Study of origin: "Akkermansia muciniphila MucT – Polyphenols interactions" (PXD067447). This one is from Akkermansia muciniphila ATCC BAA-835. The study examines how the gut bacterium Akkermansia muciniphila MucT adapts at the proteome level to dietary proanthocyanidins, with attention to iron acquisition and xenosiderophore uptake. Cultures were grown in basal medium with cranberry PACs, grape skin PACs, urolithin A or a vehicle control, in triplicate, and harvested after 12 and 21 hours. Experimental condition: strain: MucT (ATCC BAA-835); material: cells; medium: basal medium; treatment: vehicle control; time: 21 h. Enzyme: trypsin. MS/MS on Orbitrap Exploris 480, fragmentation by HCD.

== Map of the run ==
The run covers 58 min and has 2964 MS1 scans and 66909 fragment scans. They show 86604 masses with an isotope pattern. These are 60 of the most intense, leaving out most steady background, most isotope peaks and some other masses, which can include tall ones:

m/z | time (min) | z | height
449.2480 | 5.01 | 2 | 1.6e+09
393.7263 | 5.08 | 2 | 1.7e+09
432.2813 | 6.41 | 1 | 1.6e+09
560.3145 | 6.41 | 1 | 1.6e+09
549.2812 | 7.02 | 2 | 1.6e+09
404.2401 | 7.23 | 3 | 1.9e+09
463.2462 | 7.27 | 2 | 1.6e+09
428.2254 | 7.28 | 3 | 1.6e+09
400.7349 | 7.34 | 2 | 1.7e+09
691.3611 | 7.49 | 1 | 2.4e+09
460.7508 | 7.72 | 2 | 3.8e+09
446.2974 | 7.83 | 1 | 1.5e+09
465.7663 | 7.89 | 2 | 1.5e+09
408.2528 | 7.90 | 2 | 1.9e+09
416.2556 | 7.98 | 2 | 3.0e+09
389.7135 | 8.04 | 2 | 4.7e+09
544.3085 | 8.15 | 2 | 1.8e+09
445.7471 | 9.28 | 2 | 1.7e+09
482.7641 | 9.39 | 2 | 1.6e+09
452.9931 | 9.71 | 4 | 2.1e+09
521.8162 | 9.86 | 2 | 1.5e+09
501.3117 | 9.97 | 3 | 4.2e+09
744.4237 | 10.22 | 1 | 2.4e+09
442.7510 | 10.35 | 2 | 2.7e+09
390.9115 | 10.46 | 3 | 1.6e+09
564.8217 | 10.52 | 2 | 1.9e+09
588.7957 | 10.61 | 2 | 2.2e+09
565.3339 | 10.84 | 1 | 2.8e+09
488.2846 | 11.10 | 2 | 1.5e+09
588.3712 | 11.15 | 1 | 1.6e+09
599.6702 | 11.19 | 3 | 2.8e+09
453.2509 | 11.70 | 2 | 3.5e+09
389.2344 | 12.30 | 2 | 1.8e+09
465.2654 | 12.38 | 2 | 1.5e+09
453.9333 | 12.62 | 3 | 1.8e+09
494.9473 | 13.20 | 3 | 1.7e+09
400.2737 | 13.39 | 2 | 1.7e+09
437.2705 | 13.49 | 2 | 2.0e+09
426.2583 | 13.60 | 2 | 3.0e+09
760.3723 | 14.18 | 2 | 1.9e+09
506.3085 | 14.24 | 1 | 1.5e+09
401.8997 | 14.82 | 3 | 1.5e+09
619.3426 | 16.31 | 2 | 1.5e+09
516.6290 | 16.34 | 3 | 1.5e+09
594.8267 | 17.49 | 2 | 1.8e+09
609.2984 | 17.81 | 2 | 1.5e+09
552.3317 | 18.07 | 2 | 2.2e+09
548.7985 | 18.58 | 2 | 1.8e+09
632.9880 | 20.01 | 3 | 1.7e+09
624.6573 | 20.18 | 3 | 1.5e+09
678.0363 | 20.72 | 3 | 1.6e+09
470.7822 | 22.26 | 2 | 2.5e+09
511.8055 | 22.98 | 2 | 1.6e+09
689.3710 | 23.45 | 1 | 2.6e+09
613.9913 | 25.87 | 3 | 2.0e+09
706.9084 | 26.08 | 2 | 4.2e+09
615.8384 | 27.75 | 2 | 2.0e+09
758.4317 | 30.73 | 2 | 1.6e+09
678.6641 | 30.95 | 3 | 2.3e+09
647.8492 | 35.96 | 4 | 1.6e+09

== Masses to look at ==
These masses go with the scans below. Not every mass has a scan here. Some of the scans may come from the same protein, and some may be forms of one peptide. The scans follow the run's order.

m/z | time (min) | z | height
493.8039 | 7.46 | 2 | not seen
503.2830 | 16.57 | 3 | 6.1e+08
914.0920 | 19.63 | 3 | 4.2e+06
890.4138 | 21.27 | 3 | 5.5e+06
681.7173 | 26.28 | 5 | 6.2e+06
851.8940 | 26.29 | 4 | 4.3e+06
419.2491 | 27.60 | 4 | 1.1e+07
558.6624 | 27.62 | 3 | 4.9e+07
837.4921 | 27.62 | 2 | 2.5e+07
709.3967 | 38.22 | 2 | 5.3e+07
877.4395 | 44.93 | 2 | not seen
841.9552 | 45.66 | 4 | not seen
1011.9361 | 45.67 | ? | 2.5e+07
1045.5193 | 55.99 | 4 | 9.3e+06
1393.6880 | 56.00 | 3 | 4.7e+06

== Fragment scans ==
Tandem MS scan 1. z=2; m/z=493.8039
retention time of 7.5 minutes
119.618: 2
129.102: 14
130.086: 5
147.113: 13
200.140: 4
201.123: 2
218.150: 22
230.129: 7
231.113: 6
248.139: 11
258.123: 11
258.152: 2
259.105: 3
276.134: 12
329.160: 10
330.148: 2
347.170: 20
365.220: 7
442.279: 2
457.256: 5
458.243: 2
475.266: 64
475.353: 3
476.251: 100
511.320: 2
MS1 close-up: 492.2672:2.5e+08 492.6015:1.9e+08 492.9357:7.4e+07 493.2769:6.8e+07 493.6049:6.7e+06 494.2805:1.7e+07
Identified fragments: none made
Best candidate: unassigned

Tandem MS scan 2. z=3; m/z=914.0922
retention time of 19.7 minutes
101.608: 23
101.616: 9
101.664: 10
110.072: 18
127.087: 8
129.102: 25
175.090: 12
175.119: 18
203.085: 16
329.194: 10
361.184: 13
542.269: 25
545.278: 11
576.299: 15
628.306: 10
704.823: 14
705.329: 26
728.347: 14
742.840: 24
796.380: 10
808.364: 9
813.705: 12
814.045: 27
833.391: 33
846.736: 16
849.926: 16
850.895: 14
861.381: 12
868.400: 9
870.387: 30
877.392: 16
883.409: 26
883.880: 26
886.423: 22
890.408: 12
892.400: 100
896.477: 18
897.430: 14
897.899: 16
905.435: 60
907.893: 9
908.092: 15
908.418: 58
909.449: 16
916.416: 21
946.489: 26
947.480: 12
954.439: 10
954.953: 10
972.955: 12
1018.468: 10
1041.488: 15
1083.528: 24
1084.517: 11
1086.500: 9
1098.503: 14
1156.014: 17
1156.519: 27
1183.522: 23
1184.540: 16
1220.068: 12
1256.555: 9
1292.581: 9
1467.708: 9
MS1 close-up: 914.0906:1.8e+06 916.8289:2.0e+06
Identified fragments: 908.418: parent-NH3+++, 833.391: y6, 814.045: y20+++ isotope, 1156.519: y19++ isotope, 946.489: y7, 705.329: y5, 542.269: y8++, 1083.528: y8, 742.840: y12++, 916.416: y15++, 110.072: imm H, 175.119: y1, 1156.014: y19++, 203.085: b2, 897.899: b16++, 846.736: y21+++, 909.449: b8, 576.299: y4, 908.092: parent-H2O+++, 1041.488: y17++, 1098.503: y18++, 850.895: y14++, 1220.068: y20++, 813.705: y20+++, 972.955: y16++, 175.090: a2, 890.408: y22+++, 545.278: b5, 954.439: b17++, 1018.468: b18++, 796.380: b7, 1256.555: b11, 907.893: y15-NH3++
Best candidate: AMVKDNHLMTDGNTEHLQEC[+71.0371]INR
Confidence: fair
Not ruled out: none in contention
Source protein: Probable nicotinate-nucleotide pyrophosphorylase [carboxylating] (Amuc_1263, B2URK3), if the peptide is right

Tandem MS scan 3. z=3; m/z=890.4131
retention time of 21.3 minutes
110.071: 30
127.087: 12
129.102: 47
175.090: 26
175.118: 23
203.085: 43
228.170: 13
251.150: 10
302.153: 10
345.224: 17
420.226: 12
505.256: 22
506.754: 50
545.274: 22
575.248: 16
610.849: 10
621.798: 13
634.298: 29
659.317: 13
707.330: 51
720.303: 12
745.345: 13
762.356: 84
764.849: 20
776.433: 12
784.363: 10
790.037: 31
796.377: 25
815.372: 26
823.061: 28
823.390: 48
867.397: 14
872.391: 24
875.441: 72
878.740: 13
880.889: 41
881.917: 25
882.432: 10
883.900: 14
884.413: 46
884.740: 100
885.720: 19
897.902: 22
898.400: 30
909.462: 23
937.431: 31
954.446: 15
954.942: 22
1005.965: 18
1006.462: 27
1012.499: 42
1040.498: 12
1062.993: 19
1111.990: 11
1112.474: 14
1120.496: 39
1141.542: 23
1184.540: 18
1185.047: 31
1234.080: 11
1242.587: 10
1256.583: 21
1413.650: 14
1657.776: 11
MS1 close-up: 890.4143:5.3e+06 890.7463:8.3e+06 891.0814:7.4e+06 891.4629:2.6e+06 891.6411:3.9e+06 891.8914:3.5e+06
Identified fragments: 884.740: parent-NH3+++, 762.356: y6, 875.441: y7, 707.330: y12++, 506.754: y8++, 884.413: parent-H2O+++, 203.085: b2, 1012.499: y8, 880.889: y15++, 1120.496: y19++, 937.431: y16++, 1185.047: y20++ isotope, 110.071: imm H, 898.400: b16++ isotope, 634.298: y5, 1006.462: y17++ isotope, 175.090: a2, 815.372: y14++, 796.377: b7, 175.118: y1, 909.462: b8, 1141.542: b10, 545.274: b5, 505.256: y4, 897.902: b16++, 954.942: b17++ isotope, 1256.583: b11, 764.849: b14++, 1062.993: y18++, 1005.965: y17++, 1184.540: y20++, 954.446: b17++, 1413.650: y12, 621.798: y10++, 228.170: internal VK, 659.317: b6, 1040.498: b9, 1111.990: y19-NH3++, 1234.080: y21++, 251.150: internal HL, 302.153: b3, 1242.587: y10
Best candidate: AMVKDNHLMTDGNTEHLQECINR
Confidence: firm
Not ruled out: none in contention
Source protein: Probable nicotinate-nucleotide pyrophosphorylase [carboxylating] (Amuc_1263, B2URK3)

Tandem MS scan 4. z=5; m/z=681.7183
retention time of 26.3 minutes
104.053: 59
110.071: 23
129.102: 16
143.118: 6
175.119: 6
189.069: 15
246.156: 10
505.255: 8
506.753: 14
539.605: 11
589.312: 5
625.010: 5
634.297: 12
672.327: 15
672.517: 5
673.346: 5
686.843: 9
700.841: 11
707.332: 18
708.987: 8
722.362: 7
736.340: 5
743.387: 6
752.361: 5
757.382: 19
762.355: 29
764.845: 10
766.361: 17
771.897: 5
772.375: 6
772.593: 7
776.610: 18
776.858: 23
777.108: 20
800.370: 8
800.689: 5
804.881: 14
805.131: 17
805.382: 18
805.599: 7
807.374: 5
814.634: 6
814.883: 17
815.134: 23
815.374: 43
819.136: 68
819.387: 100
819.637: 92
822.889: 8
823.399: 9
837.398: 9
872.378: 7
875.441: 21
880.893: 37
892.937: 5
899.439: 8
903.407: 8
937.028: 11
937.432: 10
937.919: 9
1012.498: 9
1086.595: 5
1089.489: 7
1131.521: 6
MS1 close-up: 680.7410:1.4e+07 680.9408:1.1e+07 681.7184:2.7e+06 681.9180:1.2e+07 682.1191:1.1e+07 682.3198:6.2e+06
Relative to scan 3, this peptide measures about 735.34 Da heavier. The peaks in common include that scan's y6, y7, y8, y8++, y12++, y14++, y15++ and y16++.
Identified fragments: 104.053: imm M, 815.374: y14++, 880.893: y15++, 762.355: y6, 110.071: imm H, 875.441: y7, 707.332: y12++, 766.361: b13++, 189.069: b2, 506.753: y8++, 634.297: y5, 937.432: y16++, 764.845: y13++, 1012.498: y8, 708.987: y18+++, 505.255: y4, 872.378: y15-NH3++, 175.119: y1, 736.340: b6, 807.374: b7
Best candidate: MGLYDRAMVKDNHLMTDGNTEHLQECINR
Confidence: firm
Not ruled out: none in contention
Source protein: Probable nicotinate-nucleotide pyrophosphorylase [carboxylating] (Amuc_1263, B2URK3)

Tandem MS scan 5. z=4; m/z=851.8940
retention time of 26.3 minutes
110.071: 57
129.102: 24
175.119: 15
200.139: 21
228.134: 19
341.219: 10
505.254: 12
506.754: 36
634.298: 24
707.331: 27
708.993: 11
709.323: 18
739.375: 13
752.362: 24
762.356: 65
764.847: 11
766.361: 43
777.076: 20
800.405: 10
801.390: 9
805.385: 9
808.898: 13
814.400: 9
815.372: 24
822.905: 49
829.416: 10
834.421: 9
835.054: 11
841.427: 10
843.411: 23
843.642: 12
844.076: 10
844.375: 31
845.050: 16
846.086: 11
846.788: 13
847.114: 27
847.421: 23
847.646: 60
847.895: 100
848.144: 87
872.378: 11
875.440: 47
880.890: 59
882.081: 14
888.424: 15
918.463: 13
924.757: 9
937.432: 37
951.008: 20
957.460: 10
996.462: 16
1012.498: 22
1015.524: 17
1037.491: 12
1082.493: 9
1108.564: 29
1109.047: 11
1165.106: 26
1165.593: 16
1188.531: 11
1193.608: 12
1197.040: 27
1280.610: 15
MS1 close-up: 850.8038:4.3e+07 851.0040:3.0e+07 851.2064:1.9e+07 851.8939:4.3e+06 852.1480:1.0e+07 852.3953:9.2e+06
The same neutral mass as scan 4, at another charge and at about the same time. Shared peaks include that scan's y8, y8++, y12++, y13++, y14++, y15++, y16++ and y18+++.
Identified fragments: 847.895: parent-NH3++++ isotope, 848.144: parent-NH3++++ 2nd isotope, 762.356: y6, 847.646: parent-NH3++++, 880.890: y15++, 110.071: imm H, 822.905: b14++, 875.440: y7, 766.361: b13++, 937.432: y16++, 506.754: y8++, 1197.040: b21++, 707.331: y12++, 634.298: y5, 815.372: y14++, 1012.498: y8, 200.139: internal IN-CO, 228.134: internal IN, 709.323: y18+++ isotope, 996.462: b17++, 1165.593: b10, 175.119: y1, 1280.610: b11, 888.424: b15++, 1037.491: b9, 505.254: y4, 1188.531: b21-NH3++, 764.847: y13++, 708.993: y18+++, 872.378: y15-NH3++
Best candidate: MGLYDRAMVKDNHLMTDGNTEHLQECINR
Confidence: firm
Not ruled out: none in contention
Source protein: Probable nicotinate-nucleotide pyrophosphorylase [carboxylating] (Amuc_1263, B2URK3)

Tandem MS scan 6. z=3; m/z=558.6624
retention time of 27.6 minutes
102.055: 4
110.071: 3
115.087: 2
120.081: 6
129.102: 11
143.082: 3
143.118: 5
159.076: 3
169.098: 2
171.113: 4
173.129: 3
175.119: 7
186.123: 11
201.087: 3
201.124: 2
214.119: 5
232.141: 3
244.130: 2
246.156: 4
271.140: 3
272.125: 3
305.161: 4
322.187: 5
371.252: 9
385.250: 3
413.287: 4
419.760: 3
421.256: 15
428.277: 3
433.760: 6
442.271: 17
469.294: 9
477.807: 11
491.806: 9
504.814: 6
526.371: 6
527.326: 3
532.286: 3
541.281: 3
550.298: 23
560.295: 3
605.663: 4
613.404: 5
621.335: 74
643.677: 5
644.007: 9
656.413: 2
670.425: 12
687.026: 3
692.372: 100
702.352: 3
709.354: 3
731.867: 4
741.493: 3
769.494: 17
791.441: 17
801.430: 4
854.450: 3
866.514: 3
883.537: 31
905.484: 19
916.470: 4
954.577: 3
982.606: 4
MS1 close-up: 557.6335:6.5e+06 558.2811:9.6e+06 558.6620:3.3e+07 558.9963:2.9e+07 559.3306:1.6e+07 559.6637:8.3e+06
Identified fragments: 692.372: y6, 621.335: y5, 883.537: b9, 550.298: y4, 905.484: y8, 791.441: y7, 442.271: b9++, 769.494: b8, 421.256: y3, 670.425: b7, 186.123: internal KG, 129.102: b2++, 491.806: b10++, 175.119: y1, 433.760: b9-NH3++, 120.081: imm F, 526.371: b5, 322.187: y2, 613.404: b6, 214.119: internal VN, 143.118: internal VA-CO, 982.606: b10, 102.055: imm E, 305.161: y2-NH3, 413.287: b4, 171.113: internal VA, 866.514: b9-NH3, 201.087: internal AE, 385.250: b8++, 143.082: internal AA, 741.493: a8, 532.286: y4-H2O, 173.129: internal LS-CO, 527.326: b11++, 271.140: internal GVN, 272.125: internal AAE, 115.087: internal AA-CO, 244.130: internal SGV, 201.124: internal LS
Best candidate: KKGVLSGVNVAAEVFR
Confidence: firm
Not ruled out: none in contention
Source protein: Probable nicotinate-nucleotide pyrophosphorylase [carboxylating] (Amuc_1263, B2URK3)

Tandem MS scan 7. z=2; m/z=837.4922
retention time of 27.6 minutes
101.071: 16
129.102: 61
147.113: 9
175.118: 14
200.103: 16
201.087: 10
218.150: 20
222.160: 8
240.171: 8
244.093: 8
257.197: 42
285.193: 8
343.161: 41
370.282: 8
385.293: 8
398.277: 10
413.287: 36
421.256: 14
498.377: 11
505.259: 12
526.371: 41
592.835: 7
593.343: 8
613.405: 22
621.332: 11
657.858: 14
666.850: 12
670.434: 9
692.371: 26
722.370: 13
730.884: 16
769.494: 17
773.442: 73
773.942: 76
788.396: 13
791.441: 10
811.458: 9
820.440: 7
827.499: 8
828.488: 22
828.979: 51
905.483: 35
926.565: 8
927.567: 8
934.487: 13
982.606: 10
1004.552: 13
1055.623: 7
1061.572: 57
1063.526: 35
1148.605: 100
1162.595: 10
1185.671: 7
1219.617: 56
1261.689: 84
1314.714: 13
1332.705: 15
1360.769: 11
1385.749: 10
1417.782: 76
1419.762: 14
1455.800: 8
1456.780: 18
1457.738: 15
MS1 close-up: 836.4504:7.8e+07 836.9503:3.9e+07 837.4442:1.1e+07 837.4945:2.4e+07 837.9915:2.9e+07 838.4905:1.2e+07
Same neutral mass as scan 6, in a different charge state and at about the same time. Shared peaks include that scan's b8, b10, y1, y3, y5, y6, y7 and y8.
Identified fragments: 1148.605: y11, 1261.689: y12, 773.942: y15++ isotope, 1417.782: y14, 773.442: y15++, 1061.572: y10, 828.979: parent-NH3++, 257.197: b2, 526.371: b5, 413.287: b4, 905.483: y8, 692.371: y6, 613.405: b6, 828.488: parent-H2O++, 769.494: b8, 421.256: y3, 175.118: y1, 1004.552: y9, 498.377: a5, 1360.769: y13, 621.332: y5, 201.087: internal AE, 791.441: y7, 398.277: internal KGVL, 982.606: b10, 385.293: a4, 285.193: internal KGV, 240.171: b2-NH3
Best candidate: KKGVLSGVNVAAEVFR
Confidence: firm
Not ruled out: none in contention
Source protein: Probable nicotinate-nucleotide pyrophosphorylase [carboxylating] (Amuc_1263, B2URK3)

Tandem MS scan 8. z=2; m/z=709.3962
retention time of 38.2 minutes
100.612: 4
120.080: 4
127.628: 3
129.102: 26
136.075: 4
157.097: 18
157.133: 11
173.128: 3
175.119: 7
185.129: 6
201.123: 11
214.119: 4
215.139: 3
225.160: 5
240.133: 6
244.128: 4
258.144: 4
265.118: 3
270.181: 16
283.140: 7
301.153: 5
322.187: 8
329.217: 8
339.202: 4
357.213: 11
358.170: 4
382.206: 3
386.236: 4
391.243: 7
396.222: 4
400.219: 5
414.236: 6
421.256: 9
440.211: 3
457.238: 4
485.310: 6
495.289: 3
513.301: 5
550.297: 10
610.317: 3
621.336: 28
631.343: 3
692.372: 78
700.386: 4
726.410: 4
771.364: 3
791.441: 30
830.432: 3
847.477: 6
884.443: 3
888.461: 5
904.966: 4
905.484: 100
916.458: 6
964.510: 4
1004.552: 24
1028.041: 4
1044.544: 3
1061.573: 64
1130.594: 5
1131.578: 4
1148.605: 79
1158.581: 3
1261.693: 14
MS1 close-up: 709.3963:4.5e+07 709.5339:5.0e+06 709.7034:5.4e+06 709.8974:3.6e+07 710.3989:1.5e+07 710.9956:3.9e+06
Relative to scan 6, this peptide measures about 256.19 Da lighter. Recurring here: that scan's y1, y2, y3, y4, y5, y6, y7 and y8. Shifted by that mass: scan 6's b4 to 157.097 (b2 here), b5 to 270.181 (b3 here), b6 to 357.213 (b4 here), b7 to 414.236 (b5 here), b8 to 513.301 (b6 here).
Identified fragments: 905.484: y8, 1148.605: y11, 692.372: y6, 1061.573: y10, 791.441: y7, 621.336: y5, 129.102: a2, 1004.552: y9, 157.097: b2, 270.181: b3, 1261.693: y12, 357.213: b4, 201.123: internal LS, 550.297: y4, 421.256: y3, 329.217: a4, 322.187: y2, 175.119: y1, 414.236: b5, 240.133: internal LSG-H2O, 485.310: a6, 888.461: y8-NH3, 1130.594: y11-H2O, 513.301: b6, 214.119: internal VN, 258.144: internal LSG, 244.128: internal SGV, 396.222: y7++, 120.080: imm F, 700.386: parent-H2O++, 358.170: internal SGVN, 1131.578: y11-NH3, 726.410: b8, 339.202: b4-H2O, 495.289: b6-H2O, 1044.544: y10-NH3, 631.343: y12++, 173.128: internal LS-CO, 610.317: b7-NH3
Best candidate: GVLSGVNVAAEVFR
Confidence: firm
Not ruled out: none in contention
Source protein: Probable nicotinate-nucleotide pyrophosphorylase [carboxylating] (Amuc_1263, B2URK3)

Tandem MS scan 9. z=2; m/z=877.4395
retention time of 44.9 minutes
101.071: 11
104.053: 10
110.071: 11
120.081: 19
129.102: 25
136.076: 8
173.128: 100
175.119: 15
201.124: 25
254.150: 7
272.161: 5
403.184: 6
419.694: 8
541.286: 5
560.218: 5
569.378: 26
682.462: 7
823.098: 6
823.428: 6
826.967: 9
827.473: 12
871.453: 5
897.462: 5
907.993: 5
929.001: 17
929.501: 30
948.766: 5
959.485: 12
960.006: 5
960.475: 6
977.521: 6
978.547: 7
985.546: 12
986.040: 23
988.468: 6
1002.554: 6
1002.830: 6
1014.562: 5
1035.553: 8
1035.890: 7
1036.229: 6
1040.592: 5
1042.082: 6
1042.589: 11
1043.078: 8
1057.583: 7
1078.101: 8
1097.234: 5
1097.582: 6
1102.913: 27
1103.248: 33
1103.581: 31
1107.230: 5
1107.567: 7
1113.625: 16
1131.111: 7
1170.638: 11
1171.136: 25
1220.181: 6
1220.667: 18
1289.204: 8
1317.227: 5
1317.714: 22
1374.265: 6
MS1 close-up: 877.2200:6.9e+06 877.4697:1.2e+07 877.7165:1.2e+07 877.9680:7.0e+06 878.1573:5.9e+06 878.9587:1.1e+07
Identified fragments: none made
Best candidate: unassigned

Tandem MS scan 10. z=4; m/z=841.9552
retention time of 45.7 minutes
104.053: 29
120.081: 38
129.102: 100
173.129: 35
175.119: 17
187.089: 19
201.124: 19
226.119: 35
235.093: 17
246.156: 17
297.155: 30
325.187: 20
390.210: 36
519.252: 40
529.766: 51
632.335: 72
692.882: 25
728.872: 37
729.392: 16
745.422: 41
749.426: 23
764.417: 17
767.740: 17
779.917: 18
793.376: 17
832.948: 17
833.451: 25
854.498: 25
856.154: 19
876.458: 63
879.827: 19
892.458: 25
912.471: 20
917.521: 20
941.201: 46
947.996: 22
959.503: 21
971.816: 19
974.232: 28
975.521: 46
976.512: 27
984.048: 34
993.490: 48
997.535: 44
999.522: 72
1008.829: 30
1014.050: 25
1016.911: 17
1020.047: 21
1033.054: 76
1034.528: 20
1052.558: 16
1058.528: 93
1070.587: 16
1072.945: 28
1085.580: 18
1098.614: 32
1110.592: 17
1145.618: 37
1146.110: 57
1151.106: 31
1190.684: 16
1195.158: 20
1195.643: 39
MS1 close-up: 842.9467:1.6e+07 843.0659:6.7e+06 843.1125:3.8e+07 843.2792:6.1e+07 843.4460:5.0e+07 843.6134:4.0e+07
Identified fragments: 1033.054: b19++, 632.335: y6, 876.458: y8, 975.521: y9, 997.535: b18++, 745.422: y7, 519.252: y5, 1145.618: y11, 390.210: y4, 226.119: internal APG, 297.155: internal APGA, 104.053: imm M, 947.996: b17++, 325.187: b3-H2O, 912.471: b16++, 1195.158: b23++, 175.119: y1, 246.156: y2
Best candidate: KVDPTLKVEVYLHDGEAVAPGAVVMLIEGSAR at M+1
Confidence: good
Not ruled out: none in contention
Source protein: Probable nicotinate-nucleotide pyrophosphorylase [carboxylating] (Amuc_1263, B2URK3)

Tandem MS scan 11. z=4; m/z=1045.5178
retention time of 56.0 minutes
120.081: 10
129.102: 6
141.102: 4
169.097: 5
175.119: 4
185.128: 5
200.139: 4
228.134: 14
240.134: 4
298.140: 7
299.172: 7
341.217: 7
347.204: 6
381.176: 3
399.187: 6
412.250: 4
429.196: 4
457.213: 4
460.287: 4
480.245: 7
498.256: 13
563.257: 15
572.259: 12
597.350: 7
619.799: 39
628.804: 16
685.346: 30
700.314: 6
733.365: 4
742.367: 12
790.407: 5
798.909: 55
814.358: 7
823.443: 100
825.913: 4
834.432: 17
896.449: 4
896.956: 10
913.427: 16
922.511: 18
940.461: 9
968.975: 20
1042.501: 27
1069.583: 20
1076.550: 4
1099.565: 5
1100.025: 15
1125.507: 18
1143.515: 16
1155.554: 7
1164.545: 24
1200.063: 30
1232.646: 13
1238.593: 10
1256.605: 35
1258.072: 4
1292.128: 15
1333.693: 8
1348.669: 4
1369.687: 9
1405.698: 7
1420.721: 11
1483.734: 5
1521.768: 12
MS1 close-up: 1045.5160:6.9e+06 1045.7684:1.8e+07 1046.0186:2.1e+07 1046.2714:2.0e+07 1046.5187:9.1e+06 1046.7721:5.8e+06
Identified fragments: 823.443: y7, 1256.605: b12, 1200.063: y22++, 1042.501: y19++, 1164.545: y21++, 1069.583: y9, 968.975: y18++, 922.511: y8, 1125.507: b11-H2O, 1143.515: b11, 913.427: b9, 1100.025: y20++, 1292.128: y24++, 228.134: internal IN, 1232.646: y10, 498.256: b5, 1521.768: y13, 1420.721: y12, 1238.593: b12-H2O, 120.081: imm F, 896.956: y16++, 940.461: y17++, 1369.687: b13, 1333.693: y11, 814.358: b8, 1405.698: y26++, 299.172: y5++, 480.245: b5-H2O, 298.140: b3, 597.350: y5, 341.217: internal LIN, 399.187: b4, 347.204: y3, 700.314: b7, 185.128: internal LA, 1483.734: b14, 169.097: b2, 460.287: y4, 200.139: internal IN-CO, 1348.669: y25++, 141.102: a2, 429.196: internal LAED, 175.119: y1, 381.176: b4-H2O
Best candidate: PAETVSDNVETLINLALAEDFGSGDVTSTYFVPEHLTAR
Confidence: firm
Not ruled out: none in contention
Source protein: Probable nicotinate-nucleotide pyrophosphorylase [carboxylating] (Amuc_1263, B2URK3)

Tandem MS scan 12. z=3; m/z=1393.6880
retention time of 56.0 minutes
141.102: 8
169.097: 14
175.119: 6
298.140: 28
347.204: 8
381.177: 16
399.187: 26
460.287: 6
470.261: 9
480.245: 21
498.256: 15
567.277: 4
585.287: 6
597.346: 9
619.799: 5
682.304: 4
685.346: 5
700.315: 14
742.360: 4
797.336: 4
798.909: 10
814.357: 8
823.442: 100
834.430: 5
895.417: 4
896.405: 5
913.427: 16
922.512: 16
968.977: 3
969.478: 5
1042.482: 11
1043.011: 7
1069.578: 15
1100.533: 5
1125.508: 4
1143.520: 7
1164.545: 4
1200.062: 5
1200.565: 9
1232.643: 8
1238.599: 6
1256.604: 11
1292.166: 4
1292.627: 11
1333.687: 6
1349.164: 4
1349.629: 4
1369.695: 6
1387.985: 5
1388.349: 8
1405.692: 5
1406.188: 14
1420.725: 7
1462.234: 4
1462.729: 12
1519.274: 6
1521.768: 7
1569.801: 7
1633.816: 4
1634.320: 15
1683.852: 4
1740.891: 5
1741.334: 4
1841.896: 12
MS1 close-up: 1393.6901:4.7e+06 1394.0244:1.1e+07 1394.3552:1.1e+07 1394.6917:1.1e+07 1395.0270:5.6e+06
The same neutral mass as scan 11, at another charge and at about the same time. Recurring here: that scan's y10, y11, y12, y13, y18++, y21++, y22++ and y26++.
Identified fragments: 823.442: y7, 298.140: b3, 399.187: b4, 480.245: b5-H2O, 922.512: y8, 913.427: b9, 381.177: b4-H2O, 498.256: b5, 1069.578: y9, 700.315: b7, 1406.188: y26++ isotope, 169.097: b2, 1256.604: b12, 597.346: y5, 1200.565: y22++ isotope, 470.261: a5, 347.204: y3, 141.102: a2, 814.357: b8, 1232.643: y10, 1521.768: y13, 1420.725: y12, 1143.520: b11, 175.119: y1, 1369.695: b13, 585.287: b6, 1238.599: b12-H2O, 460.287: y4, 1333.687: y11, 1405.692: y26++, 969.478: y18++ isotope, 896.405: b9-NH3, 1200.062: y22++, 797.336: b8-NH3, 1125.508: b11-H2O, 567.277: b6-H2O, 1164.545: y21++, 682.304: b7-H2O, 895.417: b9-H2O, 1633.816: y30++, 1462.234: y27++, 968.977: y18++
Best candidate: PAETVSDNVETLINLALAEDFGSGDVTSTYFVPEHLTAR
Confidence: firm
Not ruled out: none in contention
Source protein: Probable nicotinate-nucleotide pyrophosphorylase [carboxylating] (Amuc_1263, B2URK3)

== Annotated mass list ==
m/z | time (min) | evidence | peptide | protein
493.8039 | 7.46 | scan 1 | not assigned | -
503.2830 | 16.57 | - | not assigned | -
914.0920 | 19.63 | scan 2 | AMVKDNHLMTDGNTEHLQEC[+71.0371]INR (uncertain) | Probable nicotinate-nucleotide pyrophosphorylase [carboxylating] (B2URK3), if the peptide is right
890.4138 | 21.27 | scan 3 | AMVKDNHLMTDGNTEHLQECINR | Probable nicotinate-nucleotide pyrophosphorylase [carboxylating] (B2URK3)
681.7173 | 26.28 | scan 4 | MGLYDRAMVKDNHLMTDGNTEHLQECINR | Probable nicotinate-nucleotide pyrophosphorylase [carboxylating] (B2URK3)
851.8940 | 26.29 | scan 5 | MGLYDRAMVKDNHLMTDGNTEHLQECINR | Probable nicotinate-nucleotide pyrophosphorylase [carboxylating] (B2URK3)
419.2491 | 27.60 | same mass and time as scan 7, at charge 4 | KKGVLSGVNVAAEVFR | Probable nicotinate-nucleotide pyrophosphorylase [carboxylating] (B2URK3)
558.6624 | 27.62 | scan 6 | KKGVLSGVNVAAEVFR | Probable nicotinate-nucleotide pyrophosphorylase [carboxylating] (B2URK3)
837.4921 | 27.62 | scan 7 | KKGVLSGVNVAAEVFR | Probable nicotinate-nucleotide pyrophosphorylase [carboxylating] (B2URK3)
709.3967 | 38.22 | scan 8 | GVLSGVNVAAEVFR | Probable nicotinate-nucleotide pyrophosphorylase [carboxylating] (B2URK3)
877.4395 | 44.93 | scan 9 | not assigned | -
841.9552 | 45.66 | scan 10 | KVDPTLKVEVYLHDGEAVAPGAVVMLIEGSAR at M+1 | Probable nicotinate-nucleotide pyrophosphorylase [carboxylating] (B2URK3)
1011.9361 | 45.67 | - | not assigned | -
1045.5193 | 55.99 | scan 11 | PAETVSDNVETLINLALAEDFGSGDVTSTYFVPEHLTAR | Probable nicotinate-nucleotide pyrophosphorylase [carboxylating] (B2URK3)
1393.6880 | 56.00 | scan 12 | PAETVSDNVETLINLALAEDFGSGDVTSTYFVPEHLTAR | Probable nicotinate-nucleotide pyrophosphorylase [carboxylating] (B2URK3)

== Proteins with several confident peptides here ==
- Scans 3, 4, 5, 6, 7, 8, 10, 11 and 12: 6 peptides of Probable nicotinate-nucleotide pyrophosphorylase [carboxylating] (Amuc_1263, B2URK3). These scans cover residues 2-40, 47-94 and 159-187 of its 287 residues. Scan 2 may belong here too.